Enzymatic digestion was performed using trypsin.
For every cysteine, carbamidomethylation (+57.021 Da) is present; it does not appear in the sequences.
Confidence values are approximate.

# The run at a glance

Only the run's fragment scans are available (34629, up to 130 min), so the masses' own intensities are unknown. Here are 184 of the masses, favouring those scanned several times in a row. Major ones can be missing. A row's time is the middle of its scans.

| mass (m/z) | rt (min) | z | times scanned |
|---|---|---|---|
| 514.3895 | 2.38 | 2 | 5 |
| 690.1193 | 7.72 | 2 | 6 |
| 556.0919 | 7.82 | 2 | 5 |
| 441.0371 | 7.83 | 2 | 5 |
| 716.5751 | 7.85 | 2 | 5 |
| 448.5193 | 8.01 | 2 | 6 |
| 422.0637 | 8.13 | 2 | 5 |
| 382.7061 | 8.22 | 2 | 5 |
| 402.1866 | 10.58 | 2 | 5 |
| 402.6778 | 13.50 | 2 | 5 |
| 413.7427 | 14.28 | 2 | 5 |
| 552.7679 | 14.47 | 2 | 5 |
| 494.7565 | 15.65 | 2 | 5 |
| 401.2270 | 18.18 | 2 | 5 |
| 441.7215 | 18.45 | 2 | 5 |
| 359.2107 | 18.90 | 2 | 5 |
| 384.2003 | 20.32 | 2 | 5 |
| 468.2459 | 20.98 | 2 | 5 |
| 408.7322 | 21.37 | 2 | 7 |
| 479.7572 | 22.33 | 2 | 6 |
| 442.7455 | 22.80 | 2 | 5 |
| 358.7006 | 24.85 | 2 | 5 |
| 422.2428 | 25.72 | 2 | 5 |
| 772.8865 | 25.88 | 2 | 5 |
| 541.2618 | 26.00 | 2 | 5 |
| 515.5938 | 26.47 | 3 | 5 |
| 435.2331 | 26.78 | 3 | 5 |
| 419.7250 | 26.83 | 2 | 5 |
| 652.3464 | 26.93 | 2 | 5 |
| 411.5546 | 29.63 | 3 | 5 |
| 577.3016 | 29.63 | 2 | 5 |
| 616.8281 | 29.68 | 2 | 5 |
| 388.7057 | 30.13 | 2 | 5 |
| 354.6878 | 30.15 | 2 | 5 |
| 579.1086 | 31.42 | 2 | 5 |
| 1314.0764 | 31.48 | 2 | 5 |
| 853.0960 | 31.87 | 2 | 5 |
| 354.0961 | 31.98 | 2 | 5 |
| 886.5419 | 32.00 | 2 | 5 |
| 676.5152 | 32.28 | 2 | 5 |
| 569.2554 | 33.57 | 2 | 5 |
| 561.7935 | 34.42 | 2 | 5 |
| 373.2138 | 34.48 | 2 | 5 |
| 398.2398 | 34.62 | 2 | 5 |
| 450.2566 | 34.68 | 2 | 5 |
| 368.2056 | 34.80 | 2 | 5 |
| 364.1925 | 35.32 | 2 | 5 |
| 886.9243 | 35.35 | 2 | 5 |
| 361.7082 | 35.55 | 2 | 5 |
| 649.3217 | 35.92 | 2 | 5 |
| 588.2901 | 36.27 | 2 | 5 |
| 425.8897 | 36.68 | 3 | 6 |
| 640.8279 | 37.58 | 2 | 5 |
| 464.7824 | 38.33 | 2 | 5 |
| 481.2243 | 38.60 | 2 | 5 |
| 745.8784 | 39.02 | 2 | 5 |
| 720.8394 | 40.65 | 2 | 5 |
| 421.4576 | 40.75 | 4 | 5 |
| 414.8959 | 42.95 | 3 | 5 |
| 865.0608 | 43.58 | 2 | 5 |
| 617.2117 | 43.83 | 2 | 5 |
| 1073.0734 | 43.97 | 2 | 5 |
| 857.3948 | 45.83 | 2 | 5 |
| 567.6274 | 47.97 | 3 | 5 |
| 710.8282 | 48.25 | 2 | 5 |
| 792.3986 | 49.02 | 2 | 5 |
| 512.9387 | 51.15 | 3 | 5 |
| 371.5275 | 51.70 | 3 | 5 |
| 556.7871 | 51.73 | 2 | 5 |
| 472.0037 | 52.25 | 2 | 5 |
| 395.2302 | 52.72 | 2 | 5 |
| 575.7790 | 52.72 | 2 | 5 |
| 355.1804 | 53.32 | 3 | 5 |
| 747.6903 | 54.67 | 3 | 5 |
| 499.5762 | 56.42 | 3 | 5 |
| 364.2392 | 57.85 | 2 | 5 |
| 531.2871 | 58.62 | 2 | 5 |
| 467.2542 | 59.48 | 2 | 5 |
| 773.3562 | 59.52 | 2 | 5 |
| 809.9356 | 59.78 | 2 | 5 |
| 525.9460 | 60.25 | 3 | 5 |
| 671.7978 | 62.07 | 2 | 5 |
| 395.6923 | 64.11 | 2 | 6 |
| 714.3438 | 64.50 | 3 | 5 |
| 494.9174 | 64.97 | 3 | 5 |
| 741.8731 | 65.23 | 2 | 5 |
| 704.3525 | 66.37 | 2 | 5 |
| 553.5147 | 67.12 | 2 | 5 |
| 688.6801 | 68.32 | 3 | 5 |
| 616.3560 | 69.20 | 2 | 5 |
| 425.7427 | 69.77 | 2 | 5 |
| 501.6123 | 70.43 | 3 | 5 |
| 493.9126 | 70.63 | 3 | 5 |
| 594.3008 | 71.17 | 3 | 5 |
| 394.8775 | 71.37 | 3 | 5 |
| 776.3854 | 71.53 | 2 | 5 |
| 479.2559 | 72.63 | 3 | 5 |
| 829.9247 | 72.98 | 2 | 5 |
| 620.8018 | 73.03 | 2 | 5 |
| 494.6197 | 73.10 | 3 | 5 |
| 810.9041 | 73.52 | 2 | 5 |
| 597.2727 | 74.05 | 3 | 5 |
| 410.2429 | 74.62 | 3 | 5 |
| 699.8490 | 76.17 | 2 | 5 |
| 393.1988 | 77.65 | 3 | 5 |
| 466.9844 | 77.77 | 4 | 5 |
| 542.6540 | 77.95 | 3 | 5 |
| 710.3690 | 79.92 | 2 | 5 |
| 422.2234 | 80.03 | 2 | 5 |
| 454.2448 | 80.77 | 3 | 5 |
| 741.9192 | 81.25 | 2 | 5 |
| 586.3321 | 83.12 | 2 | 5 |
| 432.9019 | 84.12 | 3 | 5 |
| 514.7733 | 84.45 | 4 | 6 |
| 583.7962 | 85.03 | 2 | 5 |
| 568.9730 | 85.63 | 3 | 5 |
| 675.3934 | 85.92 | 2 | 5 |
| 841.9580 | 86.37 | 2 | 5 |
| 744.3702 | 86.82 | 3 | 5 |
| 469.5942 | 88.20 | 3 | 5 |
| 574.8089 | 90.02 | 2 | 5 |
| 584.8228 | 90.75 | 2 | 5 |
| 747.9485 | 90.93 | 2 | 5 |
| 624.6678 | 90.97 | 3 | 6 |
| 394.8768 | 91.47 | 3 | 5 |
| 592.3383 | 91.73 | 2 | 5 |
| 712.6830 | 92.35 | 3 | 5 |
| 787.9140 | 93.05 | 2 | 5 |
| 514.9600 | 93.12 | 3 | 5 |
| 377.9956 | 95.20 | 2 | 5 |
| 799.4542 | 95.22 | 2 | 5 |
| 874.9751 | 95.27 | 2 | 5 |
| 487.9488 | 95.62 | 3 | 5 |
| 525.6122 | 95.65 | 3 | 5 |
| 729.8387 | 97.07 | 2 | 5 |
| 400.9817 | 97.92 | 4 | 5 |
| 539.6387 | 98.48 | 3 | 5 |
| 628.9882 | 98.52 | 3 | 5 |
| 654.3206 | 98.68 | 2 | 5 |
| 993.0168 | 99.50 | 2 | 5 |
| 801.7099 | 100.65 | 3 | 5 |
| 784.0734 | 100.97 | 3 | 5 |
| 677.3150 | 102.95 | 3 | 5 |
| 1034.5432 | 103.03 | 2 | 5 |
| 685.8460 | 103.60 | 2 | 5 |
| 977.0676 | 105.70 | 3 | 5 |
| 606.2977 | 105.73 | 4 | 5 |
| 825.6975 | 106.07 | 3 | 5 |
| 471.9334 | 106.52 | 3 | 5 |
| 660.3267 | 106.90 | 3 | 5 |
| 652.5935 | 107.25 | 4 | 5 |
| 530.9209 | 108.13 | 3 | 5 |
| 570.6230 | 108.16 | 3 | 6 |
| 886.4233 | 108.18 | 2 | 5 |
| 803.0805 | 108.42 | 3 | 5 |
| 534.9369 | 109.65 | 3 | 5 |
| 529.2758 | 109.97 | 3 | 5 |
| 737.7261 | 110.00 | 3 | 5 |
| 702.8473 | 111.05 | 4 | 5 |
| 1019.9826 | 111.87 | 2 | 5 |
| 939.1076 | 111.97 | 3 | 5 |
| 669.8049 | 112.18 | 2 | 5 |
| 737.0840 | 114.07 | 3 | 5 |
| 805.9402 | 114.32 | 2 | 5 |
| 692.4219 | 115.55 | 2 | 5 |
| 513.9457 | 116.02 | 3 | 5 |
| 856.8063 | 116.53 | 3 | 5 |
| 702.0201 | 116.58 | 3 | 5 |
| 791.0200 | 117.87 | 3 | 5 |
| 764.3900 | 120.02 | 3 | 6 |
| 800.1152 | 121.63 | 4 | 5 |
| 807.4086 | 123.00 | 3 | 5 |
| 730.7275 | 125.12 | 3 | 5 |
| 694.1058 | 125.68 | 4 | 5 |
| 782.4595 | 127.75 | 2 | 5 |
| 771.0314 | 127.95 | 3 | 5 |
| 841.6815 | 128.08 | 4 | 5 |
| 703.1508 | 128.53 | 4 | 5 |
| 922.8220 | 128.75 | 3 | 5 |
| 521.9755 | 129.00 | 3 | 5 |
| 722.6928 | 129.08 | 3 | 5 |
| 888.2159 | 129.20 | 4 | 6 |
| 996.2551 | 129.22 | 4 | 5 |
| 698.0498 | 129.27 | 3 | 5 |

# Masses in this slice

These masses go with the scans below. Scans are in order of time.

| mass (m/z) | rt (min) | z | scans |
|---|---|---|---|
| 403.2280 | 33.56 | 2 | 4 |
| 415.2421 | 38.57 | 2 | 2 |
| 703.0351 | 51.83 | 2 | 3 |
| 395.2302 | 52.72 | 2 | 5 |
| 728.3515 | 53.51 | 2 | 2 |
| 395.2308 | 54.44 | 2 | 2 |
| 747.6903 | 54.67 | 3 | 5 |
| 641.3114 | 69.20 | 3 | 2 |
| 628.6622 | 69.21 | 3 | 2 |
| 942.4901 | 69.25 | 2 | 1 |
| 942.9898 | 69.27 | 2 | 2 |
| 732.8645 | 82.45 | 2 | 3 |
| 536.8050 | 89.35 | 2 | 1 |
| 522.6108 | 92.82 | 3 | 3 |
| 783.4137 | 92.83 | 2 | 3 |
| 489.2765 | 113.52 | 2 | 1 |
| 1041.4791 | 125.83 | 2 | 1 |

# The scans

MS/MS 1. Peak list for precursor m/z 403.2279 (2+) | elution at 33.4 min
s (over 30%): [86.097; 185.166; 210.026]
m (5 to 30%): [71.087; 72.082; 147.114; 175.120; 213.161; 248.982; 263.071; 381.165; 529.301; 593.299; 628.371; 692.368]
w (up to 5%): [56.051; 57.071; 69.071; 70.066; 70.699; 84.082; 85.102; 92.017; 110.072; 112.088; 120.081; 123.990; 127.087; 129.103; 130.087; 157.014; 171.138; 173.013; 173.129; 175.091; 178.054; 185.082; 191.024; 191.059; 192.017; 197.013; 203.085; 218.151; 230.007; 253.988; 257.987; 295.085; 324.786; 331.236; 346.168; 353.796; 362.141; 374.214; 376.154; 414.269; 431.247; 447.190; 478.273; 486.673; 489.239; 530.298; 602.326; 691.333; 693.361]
Peak assignments: y(1) (147.11); y(2) (218.15); y(3) (331.24); y(4) (478.27); y(5) (593.30); y(6) (692.37); b(2) (213.16); y(1)-18 (129.10); y(1)-17 (130.09); y(5)-64 (529.30); y(6)-64 (628.37); a(2) (185.17); internal DM[Oxidation] (263.07); internal VDM[Oxidation] (362.14); internal DM[Oxidation]I (376.15); internal DM[Oxidation]IA (447.19); imm. V (72.08); imm. K-17 (84.08); imm. L/I (86.10)
Best hit: IVDM[Oxidation]IAK - near certain, 99%

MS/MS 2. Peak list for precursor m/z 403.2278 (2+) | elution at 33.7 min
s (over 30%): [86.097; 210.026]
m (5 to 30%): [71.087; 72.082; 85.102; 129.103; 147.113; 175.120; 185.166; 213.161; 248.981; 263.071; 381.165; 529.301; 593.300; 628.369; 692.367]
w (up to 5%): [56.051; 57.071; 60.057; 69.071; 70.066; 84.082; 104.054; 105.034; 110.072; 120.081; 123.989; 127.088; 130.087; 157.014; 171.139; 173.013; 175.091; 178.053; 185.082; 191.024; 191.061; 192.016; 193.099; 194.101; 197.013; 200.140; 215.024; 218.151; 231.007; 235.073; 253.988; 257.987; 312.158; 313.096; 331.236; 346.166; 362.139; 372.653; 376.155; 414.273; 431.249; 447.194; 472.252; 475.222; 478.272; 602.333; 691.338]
Same precursor as scan 1 and at about the same time. Recurring here: scan 1's b(2), y(1), y(2), y(3), y(4), y(5) and y(6).
Peak assignments: y(1) (147.11); y(2) (218.15); y(3) (331.24); y(4) (478.27); y(5) (593.30); y(6) (692.37); b(2) (213.16); b(4) (475.22); y(1)-18 (129.10); y(1)-17 (130.09); y(2)-18 (200.14); y(4)-64 (414.27); y(5)-64 (529.30); y(6)-64 (628.37); a(2) (185.17); internal DM[Oxidation] (263.07); internal VDM[Oxidation] (362.14); internal DM[Oxidation]I (376.16); internal DM[Oxidation]IA (447.19); imm. V (72.08); imm. K-17 (84.08); imm. L/I (86.10); imm. M (104.05)
Best hit: IVDM[Oxidation]IAK - near certain, 99%

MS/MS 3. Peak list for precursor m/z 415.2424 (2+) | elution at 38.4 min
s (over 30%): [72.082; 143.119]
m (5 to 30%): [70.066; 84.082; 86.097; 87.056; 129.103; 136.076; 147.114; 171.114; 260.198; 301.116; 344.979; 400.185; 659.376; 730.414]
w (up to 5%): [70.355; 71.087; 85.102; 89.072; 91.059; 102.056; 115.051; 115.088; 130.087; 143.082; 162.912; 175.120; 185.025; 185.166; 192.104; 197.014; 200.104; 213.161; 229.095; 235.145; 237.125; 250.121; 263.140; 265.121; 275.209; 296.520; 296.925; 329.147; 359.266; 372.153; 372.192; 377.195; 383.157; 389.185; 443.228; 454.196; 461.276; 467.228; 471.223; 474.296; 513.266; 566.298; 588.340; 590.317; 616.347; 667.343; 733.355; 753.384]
Peak assignments: y(1) (147.11); y(2) (260.20); y(3) (359.27); y(4) (474.30); y(5) (588.34); y(6) (659.38); y(7) (730.41); b(2) (171.11); b(5) (471.22); y(1)-18 (129.10); y(1)-17 (130.09); b(5)-17 (454.20); a(2) (143.12); a(5) (443.23); internal AA-28 (115.09); internal AA (143.08); internal VI-28 (185.17); internal VI (213.16); internal AND (301.12); internal NDV (329.15); internal AAND (372.15); internal ANDV (400.19); imm. V (72.08); imm. K-17 (84.08); imm. L/I (86.10); imm. N (87.06)
Best hit: VAANDVIK - near certain, 99%

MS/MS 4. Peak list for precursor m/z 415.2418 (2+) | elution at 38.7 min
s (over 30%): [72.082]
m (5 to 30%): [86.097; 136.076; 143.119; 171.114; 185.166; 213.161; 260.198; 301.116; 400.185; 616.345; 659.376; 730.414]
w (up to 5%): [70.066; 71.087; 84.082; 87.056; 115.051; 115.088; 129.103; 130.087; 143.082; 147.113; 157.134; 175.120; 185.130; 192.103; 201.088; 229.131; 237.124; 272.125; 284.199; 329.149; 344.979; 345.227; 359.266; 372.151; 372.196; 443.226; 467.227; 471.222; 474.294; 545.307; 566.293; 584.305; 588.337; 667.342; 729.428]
The same precursor as scan 3 and at about the same time. Shared peaks include that scan's b(5), y(1), y(2), y(3), y(4), y(5), y(6) and y(7).
Peak assignments: y(1) (147.11); y(2) (260.20); y(3) (359.27); y(4) (474.29); y(5) (588.34); y(6) (659.38); y(7) (730.41); b(2) (171.11); b(5) (471.22); y(1)-18 (129.10); y(1)-17 (130.09); a(2) (143.12); a(5) (443.23); internal AA-28 (115.09); internal AA (143.08); internal VI-28 (185.17); internal VI (213.16); internal AND (301.12); internal NDV (329.15); internal AAND (372.15); internal ANDV (400.19); imm. V (72.08); imm. K-17 (84.08); imm. L/I (86.10); imm. N (87.06)
Best hit: VAANDVIK - near certain, 99%

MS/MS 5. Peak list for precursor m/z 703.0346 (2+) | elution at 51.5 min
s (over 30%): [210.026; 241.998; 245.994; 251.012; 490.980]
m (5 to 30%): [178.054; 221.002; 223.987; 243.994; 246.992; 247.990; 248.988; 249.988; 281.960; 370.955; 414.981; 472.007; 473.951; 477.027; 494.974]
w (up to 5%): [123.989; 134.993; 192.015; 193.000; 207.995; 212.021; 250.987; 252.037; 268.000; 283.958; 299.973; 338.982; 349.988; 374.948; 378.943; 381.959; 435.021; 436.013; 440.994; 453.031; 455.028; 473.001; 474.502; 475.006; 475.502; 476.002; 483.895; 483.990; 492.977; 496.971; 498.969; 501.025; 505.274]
Peak assignments: nothing assigned
Best hit: unidentified

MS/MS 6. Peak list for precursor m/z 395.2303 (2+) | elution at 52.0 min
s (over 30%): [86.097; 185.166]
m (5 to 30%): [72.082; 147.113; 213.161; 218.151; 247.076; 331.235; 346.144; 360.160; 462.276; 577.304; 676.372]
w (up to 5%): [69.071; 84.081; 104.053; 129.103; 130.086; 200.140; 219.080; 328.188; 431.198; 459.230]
Against scan 2, this peptide measures about 16.00 Da lighter. The peaks in common include scan 2's b(2), y(1), y(2) and y(3). Moved by the same mass: that scan's b(4) to 459.23, y(4) to 462.28, y(5) to 577.30, y(6) to 676.37.
Peak assignments: y(1) (147.11); y(2) (218.15); y(3) (331.24); y(4) (462.28); y(5) (577.30); y(6) (676.37); b(2) (213.16); b(3) (328.19); b(4) (459.23); y(1)-18 (129.10); y(1)-17 (130.09); y(2)-18 (200.14); a(2) (185.17); internal DM-28 (219.08); internal DM (247.08); internal VDM (346.14); internal DMI (360.16); internal DMIA (431.20); imm. V (72.08); imm. K-17 (84.08); imm. L/I (86.10); imm. M (104.05)
Best hit: IVDMIAK - near certain, 99%

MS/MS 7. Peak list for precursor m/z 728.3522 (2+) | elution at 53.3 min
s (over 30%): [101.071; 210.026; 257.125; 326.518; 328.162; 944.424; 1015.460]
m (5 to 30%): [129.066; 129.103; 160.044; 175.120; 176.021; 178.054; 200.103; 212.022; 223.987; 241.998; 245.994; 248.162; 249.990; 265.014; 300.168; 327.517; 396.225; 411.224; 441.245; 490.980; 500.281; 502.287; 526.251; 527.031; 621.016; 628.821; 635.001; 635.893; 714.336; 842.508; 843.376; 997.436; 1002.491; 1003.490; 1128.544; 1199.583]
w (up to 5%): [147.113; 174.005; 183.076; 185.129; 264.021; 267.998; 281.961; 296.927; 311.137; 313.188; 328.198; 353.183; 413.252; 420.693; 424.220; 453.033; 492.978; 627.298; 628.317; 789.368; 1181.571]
Peak assignments: y(1) (147.11); y(2) (248.16); y(3) (411.22); y(4) (526.25); y(5) (627.30); y(6) (714.34); y(7) (843.38); y(8) (944.42); y(9) (1015.46); y(10) (1128.54); y(11) (1199.58); b(2) (129.07); b(3) (257.13); b(4) (328.16); b(5) (441.25); y(1)-18 (129.10); y(11)-18 (1181.57); b(4)-17 (311.14); b(5)-17 (424.22); a(2) (101.07); a(4) (300.17); a(5) (413.25); internal AI (185.13); internal AQ (200.10); internal QAI (313.19)
Best hit: GAQAIATESTDYTK - near certain, 99%

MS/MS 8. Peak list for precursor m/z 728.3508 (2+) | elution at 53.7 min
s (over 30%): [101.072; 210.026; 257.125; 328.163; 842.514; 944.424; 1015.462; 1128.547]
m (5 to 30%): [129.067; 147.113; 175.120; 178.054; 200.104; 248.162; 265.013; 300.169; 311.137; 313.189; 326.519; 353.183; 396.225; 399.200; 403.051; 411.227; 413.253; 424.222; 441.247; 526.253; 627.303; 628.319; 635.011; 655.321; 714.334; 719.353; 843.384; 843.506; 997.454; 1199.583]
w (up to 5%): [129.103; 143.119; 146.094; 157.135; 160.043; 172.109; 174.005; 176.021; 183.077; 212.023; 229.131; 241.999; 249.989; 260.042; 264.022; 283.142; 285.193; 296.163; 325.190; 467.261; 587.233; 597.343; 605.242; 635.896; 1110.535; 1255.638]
Same precursor as scan 7 and at about the same time. The peaks in common include scan 7's y(4), y(5), y(6), y(7), y(8), y(9), y(10) and y(11).
Peak assignments: y(1) (147.11); y(2) (248.16); y(3) (411.23); y(4) (526.25); y(5) (627.30); y(6) (714.33); y(7) (843.38); y(8) (944.42); y(9) (1015.46); y(10) (1128.55); y(11) (1199.58); b(2) (129.07); b(3) (257.13); b(4) (328.16); b(5) (441.25); y(1)-18 (129.10); y(9)-18 (997.45); y(10)-18 (1110.54); y(12)-18(2+) (655.32); b(4)-17 (311.14); b(5)-17 (424.22); a(2) (101.07); a(3) (229.13); a(4) (300.17); a(5) (413.25); p-18(2+) (719.35); internal AQ-28 (172.11); internal AQ (200.10); internal QAI (313.19)
Best hit: GAQAIATESTDYTK - near certain, 99%

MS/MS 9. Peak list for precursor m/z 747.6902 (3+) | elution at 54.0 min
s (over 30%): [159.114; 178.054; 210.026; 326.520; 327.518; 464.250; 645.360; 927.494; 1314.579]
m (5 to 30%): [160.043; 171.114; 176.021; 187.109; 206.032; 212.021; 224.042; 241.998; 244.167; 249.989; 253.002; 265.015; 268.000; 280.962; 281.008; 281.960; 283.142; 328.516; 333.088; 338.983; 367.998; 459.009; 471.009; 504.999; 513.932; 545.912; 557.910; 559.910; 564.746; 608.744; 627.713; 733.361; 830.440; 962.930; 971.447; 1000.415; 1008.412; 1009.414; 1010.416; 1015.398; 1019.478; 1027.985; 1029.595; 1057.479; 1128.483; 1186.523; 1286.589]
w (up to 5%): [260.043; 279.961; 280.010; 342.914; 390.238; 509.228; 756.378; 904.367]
Peak assignments: y(4) (390.24); y(7) (645.36); y(9) (830.44); y(10) (927.49); y(10)(2+) (464.25); y(18)(2+) (971.45); y(19)(2+) (1027.99); b(2) (187.11); b(9) (1057.48); b(10) (1186.52); b(11) (1314.58); y(18)-17(2+) (962.93); y(19)-17(2+) (1019.48); a(2) (159.11); a(11) (1286.59); internal QPG (283.14)
Best hit: SVICNRPDDEQPGQPSAGSVK - very likely, 90%

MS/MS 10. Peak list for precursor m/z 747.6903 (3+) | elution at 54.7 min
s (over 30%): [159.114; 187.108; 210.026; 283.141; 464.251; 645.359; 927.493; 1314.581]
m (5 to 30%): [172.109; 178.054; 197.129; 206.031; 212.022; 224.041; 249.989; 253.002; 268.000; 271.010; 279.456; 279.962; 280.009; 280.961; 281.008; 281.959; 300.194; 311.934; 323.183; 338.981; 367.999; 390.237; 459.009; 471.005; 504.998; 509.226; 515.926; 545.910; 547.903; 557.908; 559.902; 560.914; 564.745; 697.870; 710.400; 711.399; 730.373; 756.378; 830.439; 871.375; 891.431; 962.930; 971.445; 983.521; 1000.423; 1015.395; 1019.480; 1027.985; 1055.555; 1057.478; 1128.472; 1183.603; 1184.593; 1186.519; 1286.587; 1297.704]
Same precursor as scan 9. The peaks in common include scan 9's b(11), y(4), y(7), y(9), y(10), y(10)(2+), y(18)(2+) and y(19)(2+).
Peak assignments: y(4) (390.24); y(7) (645.36); y(7)(2+) (323.18); y(9) (830.44); y(10) (927.49); y(10)(2+) (464.25); y(11) (1055.56); y(12) (1184.59); y(17)(2+) (891.43); y(18)(2+) (971.45); y(19)(2+) (1027.99); b(2) (187.11); b(3) (300.19); b(6) (730.37); b(9) (1057.48); b(10) (1186.52); b(11) (1314.58); y(18)-17(2+) (962.93); y(19)-17(2+) (1019.48); a(2) (159.11); a(11) (1286.59); internal QPG (283.14)
Best hit: SVICNRPDDEQPGQPSAGSVK - near certain, 99%

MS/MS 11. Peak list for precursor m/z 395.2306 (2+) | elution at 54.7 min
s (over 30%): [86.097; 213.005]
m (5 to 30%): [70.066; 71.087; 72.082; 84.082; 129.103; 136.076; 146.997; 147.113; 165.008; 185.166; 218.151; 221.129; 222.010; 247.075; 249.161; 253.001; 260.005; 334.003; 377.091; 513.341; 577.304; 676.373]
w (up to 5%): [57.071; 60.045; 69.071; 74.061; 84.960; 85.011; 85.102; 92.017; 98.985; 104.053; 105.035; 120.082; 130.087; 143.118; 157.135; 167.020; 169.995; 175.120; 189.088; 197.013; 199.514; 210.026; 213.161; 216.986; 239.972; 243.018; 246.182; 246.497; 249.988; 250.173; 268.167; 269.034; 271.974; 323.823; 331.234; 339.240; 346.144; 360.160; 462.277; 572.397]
Same precursor as scan 6, but 3 min later. Shared peaks include scan 6's b(2), y(1), y(2), y(3), y(4), y(5) and y(6).
Peak assignments: y(1) (147.11); y(2) (218.15); y(3) (331.23); y(4) (462.28); y(5) (577.30); y(6) (676.37); b(2) (213.16); y(1)-18 (129.10); y(1)-17 (130.09); a(2) (185.17); internal VDM (346.14); internal DMI (360.16); imm. V (72.08); imm. K-17 (84.08); imm. L/I (86.10); imm. M (104.05)
Best hit: IVDMIAK - near certain, 99%

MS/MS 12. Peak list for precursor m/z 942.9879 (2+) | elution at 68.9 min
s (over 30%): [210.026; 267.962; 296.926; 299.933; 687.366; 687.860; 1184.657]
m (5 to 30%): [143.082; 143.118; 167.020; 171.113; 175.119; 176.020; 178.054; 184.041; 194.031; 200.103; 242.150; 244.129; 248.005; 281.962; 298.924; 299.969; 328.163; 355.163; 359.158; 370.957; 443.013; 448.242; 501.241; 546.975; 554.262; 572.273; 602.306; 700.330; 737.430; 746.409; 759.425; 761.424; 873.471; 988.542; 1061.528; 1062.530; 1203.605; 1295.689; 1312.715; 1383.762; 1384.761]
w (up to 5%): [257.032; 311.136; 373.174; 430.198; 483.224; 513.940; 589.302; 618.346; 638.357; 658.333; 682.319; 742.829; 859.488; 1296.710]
Peak assignments: y(4) (448.24); y(6) (618.35); y(7) (746.41); y(8) (859.49); y(9) (988.54); y(11) (1184.66); y(12) (1312.72); y(13) (1383.76); b(2) (143.08); b(3) (244.13); b(4) (373.17); b(6) (572.27); b(7) (700.33); y(12)-17 (1295.69); b(4)-18 (355.16); b(5)-18 (483.22); b(6)-18 (554.26); b(7)-18 (682.32); internal QAQ (328.16); internal TEQ (359.16); internal ATEQ (430.20); internal PVEIQA (638.36); y(13) iso1 (1384.76)
Best hit: AATEQAQPVEIQAVTAEK as its M+1 isotope - near certain, 99%

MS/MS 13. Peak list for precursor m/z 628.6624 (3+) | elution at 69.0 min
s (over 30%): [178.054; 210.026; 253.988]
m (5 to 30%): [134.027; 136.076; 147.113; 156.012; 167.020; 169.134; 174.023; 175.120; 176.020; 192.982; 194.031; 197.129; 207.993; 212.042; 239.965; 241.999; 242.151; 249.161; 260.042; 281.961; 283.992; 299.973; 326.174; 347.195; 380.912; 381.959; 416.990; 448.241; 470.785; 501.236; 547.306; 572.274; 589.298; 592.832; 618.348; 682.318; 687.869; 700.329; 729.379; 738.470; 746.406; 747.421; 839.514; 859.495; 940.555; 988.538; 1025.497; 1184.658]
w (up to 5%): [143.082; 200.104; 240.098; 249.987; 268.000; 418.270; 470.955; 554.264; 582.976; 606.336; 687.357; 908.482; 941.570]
Peak assignments: y(1) (147.11); y(3) (347.20); y(4) (448.24); y(5) (547.31); y(6) (618.35); y(7) (746.41); y(8) (859.50); y(9) (988.54); y(11) (1184.66); y(11)(2+) (592.83); b(2) (143.08); b(5) (501.24); b(6) (572.27); b(7) (700.33); b(10) (1025.50); y(7)-17 (729.38); b(6)-18 (554.26); b(7)-18 (682.32); internal PVE (326.17)
Best hit: AATEQAQPVEIQAVTAEK - near certain, 99%

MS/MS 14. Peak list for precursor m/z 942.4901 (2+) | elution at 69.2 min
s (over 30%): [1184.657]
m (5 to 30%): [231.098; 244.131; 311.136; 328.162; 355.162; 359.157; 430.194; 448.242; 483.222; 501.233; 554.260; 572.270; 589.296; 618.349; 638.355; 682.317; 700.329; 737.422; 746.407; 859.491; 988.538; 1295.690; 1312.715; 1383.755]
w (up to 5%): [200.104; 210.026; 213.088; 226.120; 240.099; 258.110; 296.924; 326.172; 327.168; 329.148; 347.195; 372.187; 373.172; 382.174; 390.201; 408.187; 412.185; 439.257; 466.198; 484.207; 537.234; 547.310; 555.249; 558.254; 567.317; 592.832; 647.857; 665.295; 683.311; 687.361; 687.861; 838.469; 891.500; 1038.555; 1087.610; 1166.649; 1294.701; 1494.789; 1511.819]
Same neutral mass as scan 13, in a different charge state and at about the same time. Shared peaks include scan 13's y(4), y(5), y(6), y(7), y(8), y(9), y(11) and y(11)(2+).
Peak assignments: y(3) (347.20); y(4) (448.24); y(5) (547.31); y(6) (618.35); y(7) (746.41); y(8) (859.49); y(9) (988.54); y(10) (1087.61); y(11) (1184.66); y(11)(2+) (592.83); y(12) (1312.72); y(13) (1383.76); y(14) (1511.82); b(3) (244.13); b(4) (373.17); b(5) (501.23); b(6) (572.27); b(7) (700.33); y(11)-18 (1166.65); y(12)-18 (1294.70); y(12)-17 (1295.69); y(12)-18(2+) (647.86); y(14)-17 (1494.79); b(3)-18 (226.12); b(4)-18 (355.16); b(5)-18 (483.22); b(5)-17 (484.21); b(6)-18 (554.26); b(6)-17 (555.25); b(7)-18 (682.32); internal QA (200.10); internal TE-18 (213.09); internal TE (231.10); internal EQ-18 (240.10); internal EQ (258.11); internal EQA-18 (311.14); internal PVE (326.17); internal QAQ (328.16); internal EQA (329.15); internal TEQ (359.16); internal ATEQ (430.19); internal PVEI (439.26); internal PVEIQ (567.32); internal PVEIQA (638.36)
Best hit: AATEQAQPVEIQAVTAEK - near certain, 99%

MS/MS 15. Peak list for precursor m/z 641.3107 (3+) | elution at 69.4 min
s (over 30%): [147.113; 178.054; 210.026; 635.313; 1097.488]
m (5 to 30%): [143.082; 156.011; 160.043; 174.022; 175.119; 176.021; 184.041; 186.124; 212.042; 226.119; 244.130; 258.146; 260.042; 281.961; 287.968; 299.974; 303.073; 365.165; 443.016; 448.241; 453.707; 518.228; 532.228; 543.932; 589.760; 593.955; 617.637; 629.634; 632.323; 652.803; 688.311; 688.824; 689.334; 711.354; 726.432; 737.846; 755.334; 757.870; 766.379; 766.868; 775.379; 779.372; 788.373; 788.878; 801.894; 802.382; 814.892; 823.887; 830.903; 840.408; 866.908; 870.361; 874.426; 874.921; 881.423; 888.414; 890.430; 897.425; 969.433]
Peak assignments: y(1) (147.11); y(4) (448.24); y(13)(2+) (711.35); y(14)(2+) (775.38); y(16)(2+) (890.43); y(16)(3+) (593.96); y(17)(3+) (617.64); b(2) (143.08); b(3) (244.13); y(2)-18 (258.15); y(14)-18(2+) (766.38); y(14)-17(2+) (766.87); y(15)-18(2+) (830.90); y(16)-18(2+) (881.42); b(3)-18 (226.12); b(8)-18 (779.37); p-18(3+) (635.31)
Best hit: AATEQAQPVEIQAVTAEK, carrying a calcium ion in place of two protons (+37.947 Da) at an undetermined site - toss-up, 40%; alternatively something unlisted - toss-up, 60%

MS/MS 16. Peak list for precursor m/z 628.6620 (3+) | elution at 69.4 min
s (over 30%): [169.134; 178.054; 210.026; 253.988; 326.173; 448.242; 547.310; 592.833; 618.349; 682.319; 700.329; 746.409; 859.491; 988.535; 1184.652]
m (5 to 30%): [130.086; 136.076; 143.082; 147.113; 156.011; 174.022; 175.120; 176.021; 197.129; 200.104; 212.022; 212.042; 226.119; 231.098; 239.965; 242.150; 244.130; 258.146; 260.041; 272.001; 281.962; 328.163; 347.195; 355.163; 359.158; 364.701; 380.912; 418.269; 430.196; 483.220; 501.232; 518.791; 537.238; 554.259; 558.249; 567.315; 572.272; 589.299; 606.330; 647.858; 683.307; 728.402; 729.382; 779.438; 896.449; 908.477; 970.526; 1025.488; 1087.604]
The same precursor as scan 13 and at about the same time. Shared peaks include that scan's y(4), y(5), y(6), y(7), y(8), y(9), y(11) and y(11)(2+).
Peak assignments: y(1) (147.11); y(3) (347.20); y(4) (448.24); y(5) (547.31); y(6) (618.35); y(7) (746.41); y(8) (859.49); y(9) (988.54); y(10) (1087.60); y(11) (1184.65); y(11)(2+) (592.83); b(2) (143.08); b(3) (244.13); b(5) (501.23); b(6) (572.27); b(7) (700.33); b(9) (896.45); b(10) (1025.49); y(1)-17 (130.09); y(2)-18 (258.15); y(7)-18 (728.40); y(7)-17 (729.38); y(7)-18(2+) (364.70); y(9)-18 (970.53); y(12)-18(2+) (647.86); b(3)-18 (226.12); b(4)-18 (355.16); b(5)-18 (483.22); b(6)-18 (554.26); b(7)-18 (682.32); b(7)-17 (683.31); internal PV-28 (169.13); internal PV (197.13); internal QA (200.10); internal TE (231.10); internal IQ (242.15); internal PVE (326.17); internal QAQ (328.16); internal TEQ (359.16); internal ATEQ (430.20); internal PVEIQ (567.32)
Best hit: AATEQAQPVEIQAVTAEK - near certain, 99%

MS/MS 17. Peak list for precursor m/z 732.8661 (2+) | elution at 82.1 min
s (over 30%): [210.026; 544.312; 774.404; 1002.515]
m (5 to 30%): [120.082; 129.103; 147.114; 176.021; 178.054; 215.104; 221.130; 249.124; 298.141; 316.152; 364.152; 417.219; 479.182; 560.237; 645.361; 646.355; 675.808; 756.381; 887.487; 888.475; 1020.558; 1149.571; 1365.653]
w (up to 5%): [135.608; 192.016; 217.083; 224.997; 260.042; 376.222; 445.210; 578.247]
Peak assignments: y(1) (147.11); y(4) (376.22); y(6) (544.31); y(7) (645.36); y(8) (774.40); y(9) (887.49); y(10) (1002.52); y(13) (1365.65); b(2) (215.10); b(3) (316.15); b(5) (578.25); y(1)-18 (129.10); b(3)-18 (298.14); b(4)-18 (445.21); b(5)-18 (560.24); internal DT (217.08); internal TF-28 (221.13); internal TF (249.12); internal DTF (364.15); internal DTFD (479.18); imm. F (120.08)
Best hit: VDTFDIETPAGTAK - near certain, 99%

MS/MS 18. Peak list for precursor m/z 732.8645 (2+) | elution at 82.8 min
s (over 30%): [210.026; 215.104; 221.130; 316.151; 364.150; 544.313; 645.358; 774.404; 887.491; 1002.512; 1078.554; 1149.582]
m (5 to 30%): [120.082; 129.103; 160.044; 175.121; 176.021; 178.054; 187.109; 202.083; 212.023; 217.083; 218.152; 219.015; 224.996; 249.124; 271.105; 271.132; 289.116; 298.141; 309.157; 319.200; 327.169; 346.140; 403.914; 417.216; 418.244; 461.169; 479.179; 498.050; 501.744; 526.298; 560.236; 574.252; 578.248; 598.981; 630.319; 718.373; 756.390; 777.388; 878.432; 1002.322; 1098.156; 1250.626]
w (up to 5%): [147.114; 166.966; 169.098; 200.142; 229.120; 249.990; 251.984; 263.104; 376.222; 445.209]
The same precursor as scan 17. Recurring here: that scan's b(5), y(1), y(4), y(6), y(7), y(8), y(9) and y(10).
Peak assignments: y(1) (147.11); y(2) (218.15); y(3) (319.20); y(4) (376.22); y(6) (544.31); y(7) (645.36); y(8) (774.40); y(9) (887.49); y(10) (1002.51); y(11) (1149.58); y(12) (1250.63); b(2) (215.10); b(3) (316.15); b(5) (578.25); y(1)-18 (129.10); y(2)-18 (200.14); y(6)-18 (526.30); y(8)-18 (756.39); b(3)-18 (298.14); b(4)-18 (445.21); b(5)-18 (560.24); a(2) (187.11); internal PA (169.10); internal DT (217.08); internal TF-28 (221.13); internal DI (229.12); internal TF (249.12); internal FD (263.10); internal TPAG (327.17); internal DTF-18 (346.14); internal DTF (364.15); internal DTFD (479.18); imm. F (120.08)
Best hit: VDTFDIETPAGTAK - near certain, 99%

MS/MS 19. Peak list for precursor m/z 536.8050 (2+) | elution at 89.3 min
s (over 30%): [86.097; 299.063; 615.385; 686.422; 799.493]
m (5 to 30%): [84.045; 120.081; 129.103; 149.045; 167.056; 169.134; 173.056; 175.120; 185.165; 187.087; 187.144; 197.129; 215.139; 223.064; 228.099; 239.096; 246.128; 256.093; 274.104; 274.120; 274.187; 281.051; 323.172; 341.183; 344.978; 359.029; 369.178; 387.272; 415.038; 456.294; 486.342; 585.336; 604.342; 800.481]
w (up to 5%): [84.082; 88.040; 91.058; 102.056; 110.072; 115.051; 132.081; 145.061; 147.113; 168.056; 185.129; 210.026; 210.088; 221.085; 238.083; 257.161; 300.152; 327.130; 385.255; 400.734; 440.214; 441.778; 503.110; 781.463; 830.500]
Peak assignments: y(1) (175.12); y(2) (274.19); y(3) (387.27); y(4) (486.34); y(5) (615.39); y(6) (686.42); b(2) (173.06); b(3) (274.10); y(2)-17 (257.16); y(8)-18(2+) (441.78); b(3)-18 (256.09); b(4)-18 (369.18); b(5)-18 (440.21); a(1) (88.04); a(2) (145.06); internal IA (185.13); internal TI-28 (187.14); internal TI-18 (197.13); internal TI (215.14); imm. E-18 (84.05); imm. L/I (86.10); imm. E (102.06)
Best hit: DGTIAEVLVR - near certain, 99%

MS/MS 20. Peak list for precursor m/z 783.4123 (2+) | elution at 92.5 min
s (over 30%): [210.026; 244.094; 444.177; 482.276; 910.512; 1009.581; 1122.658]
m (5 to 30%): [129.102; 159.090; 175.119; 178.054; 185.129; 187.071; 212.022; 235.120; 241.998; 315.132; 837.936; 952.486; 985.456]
Peak assignments: y(4) (482.28); y(8) (910.51); y(9) (1009.58); y(10) (1122.66); b(2) (187.07); b(3) (244.09); b(4) (315.13); b(5) (444.18); y(1)-18 (129.10); internal PH (235.12)
Best hit: DAGAEIVDISLPHTK - near certain, 99%

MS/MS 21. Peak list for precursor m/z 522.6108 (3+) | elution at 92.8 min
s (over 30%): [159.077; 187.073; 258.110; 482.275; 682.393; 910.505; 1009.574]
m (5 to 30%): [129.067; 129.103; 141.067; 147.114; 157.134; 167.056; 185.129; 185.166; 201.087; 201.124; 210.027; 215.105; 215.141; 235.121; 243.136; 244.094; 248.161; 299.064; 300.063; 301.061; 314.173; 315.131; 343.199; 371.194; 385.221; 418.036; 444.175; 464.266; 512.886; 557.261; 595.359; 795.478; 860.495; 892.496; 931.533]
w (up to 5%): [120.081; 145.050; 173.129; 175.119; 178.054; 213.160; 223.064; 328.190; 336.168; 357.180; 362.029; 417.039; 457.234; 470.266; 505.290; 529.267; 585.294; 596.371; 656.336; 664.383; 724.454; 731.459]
The same neutral mass as scan 20, at another charge and at about the same time. Shared peaks include that scan's b(2), b(3), b(4), b(5), y(4), y(8) and y(9).
Peak assignments: y(1) (147.11); y(2) (248.16); y(3) (385.22); y(4) (482.28); y(5) (595.36); y(6) (682.39); y(7) (795.48); y(8) (910.51); y(9) (1009.57); y(9)(2+) (505.29); b(2) (187.07); b(3) (244.09); b(4) (315.13); b(5) (444.18); b(6) (557.26); y(1)-18 (129.10); y(4)-18 (464.27); y(6)-18 (664.38); y(8)-18 (892.50); a(2) (159.08); a(6) (529.27); internal AG (129.07); internal IS-28 (173.13); internal IV-28 (185.17); internal AE (201.09); internal IS (201.12); internal IV (213.16); internal VD (215.11); internal EI-28 (215.14); internal PH (235.12); internal EI (243.14); internal GAE (258.11); internal AEI (314.17); internal IVD (328.19); internal PHT (336.17); internal GAEI (371.19); internal EIVD (457.23)
Best hit: DAGAEIVDISLPHTK - near certain, 99%

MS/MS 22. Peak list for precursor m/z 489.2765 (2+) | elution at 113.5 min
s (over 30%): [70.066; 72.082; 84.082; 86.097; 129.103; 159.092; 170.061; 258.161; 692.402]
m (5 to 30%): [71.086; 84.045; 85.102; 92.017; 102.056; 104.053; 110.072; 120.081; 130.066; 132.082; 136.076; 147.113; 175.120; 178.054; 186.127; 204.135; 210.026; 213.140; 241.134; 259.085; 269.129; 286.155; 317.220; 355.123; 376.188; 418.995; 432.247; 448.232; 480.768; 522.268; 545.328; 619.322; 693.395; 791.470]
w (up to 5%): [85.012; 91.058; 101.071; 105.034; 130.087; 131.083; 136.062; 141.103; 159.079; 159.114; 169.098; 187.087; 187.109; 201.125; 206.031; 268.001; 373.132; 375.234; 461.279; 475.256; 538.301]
Peak assignments: y(1) (147.11); y(2) (204.14); y(3) (317.22); y(4) (432.25); y(5) (545.33); y(6) (692.40); y(7) (791.47); b(2) (286.16); y(1)-18 (129.10); y(1)-17 (130.09); y(2)-17 (187.11); a(2) (258.16); p-17(2+) (480.77); internal FLD (376.19); internal VFLD (475.26); imm. V (72.08); imm. K-17 (84.08); imm. L/I (86.10); imm. F (120.08); imm. W (159.09)
Best hit: WVFLDIGK - near certain, 99%

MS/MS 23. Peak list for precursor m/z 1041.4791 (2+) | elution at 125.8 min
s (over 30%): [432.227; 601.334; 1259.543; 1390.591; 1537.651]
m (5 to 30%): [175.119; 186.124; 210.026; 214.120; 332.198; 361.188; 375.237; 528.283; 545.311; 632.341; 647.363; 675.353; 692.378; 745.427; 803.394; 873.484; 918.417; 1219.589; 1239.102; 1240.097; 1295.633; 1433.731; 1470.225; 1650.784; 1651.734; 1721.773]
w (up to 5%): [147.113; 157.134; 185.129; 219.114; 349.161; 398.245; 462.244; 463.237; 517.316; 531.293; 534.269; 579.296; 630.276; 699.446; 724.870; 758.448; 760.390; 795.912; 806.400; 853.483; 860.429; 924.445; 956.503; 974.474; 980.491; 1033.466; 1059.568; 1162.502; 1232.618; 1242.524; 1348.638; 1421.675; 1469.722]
Peak assignments: y(1) (175.12); y(3) (375.24); y(5) (601.33); y(7) (803.39); y(8) (918.42); y(10) (1162.50); y(11) (1259.54); y(11)(2+) (630.28); y(12) (1390.59); y(13) (1537.65); y(15) (1721.77); b(2) (214.12); b(3) (361.19); b(4) (432.23); b(5) (545.31); b(6) (692.38); y(11)-17 (1242.52); b(5)-17 (528.28); b(6)-17 (675.35); b(7)-17 (806.40); a(2) (186.12); a(5) (517.32); internal AL-28 (157.13); internal AL (185.13); internal FA (219.11); internal FAL (332.20); internal ALFM (463.24)
Best hit: NVFALFMPEDDSDPESLR - near certain, 99%

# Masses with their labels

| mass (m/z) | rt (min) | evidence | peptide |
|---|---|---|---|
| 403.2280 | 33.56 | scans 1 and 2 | IVDM[Oxidation]IAK |
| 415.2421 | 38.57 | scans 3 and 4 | VAANDVIK |
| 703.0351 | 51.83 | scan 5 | unlabelled |
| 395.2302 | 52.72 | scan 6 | IVDMIAK |
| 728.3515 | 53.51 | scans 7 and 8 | GAQAIATESTDYTK |
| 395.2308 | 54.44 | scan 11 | IVDMIAK |
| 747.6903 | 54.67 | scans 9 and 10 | SVICNRPDDEQPGQPSAGSVK |
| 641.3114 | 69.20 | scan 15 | AATEQAQPVEIQAVTAEK, carrying a calcium ion in place of two protons (+37.947 Da) at an undetermined site (only a guess) |
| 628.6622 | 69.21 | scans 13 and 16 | AATEQAQPVEIQAVTAEK |
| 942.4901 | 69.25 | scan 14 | AATEQAQPVEIQAVTAEK |
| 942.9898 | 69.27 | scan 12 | AATEQAQPVEIQAVTAEK as its M+1 isotope |
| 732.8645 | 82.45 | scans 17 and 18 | VDTFDIETPAGTAK |
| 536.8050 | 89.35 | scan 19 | DGTIAEVLVR |
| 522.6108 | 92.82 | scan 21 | DAGAEIVDISLPHTK |
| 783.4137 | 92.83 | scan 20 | DAGAEIVDISLPHTK |
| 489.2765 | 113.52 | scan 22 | WVFLDIGK |
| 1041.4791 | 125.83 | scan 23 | NVFALFMPEDDSDPESLR |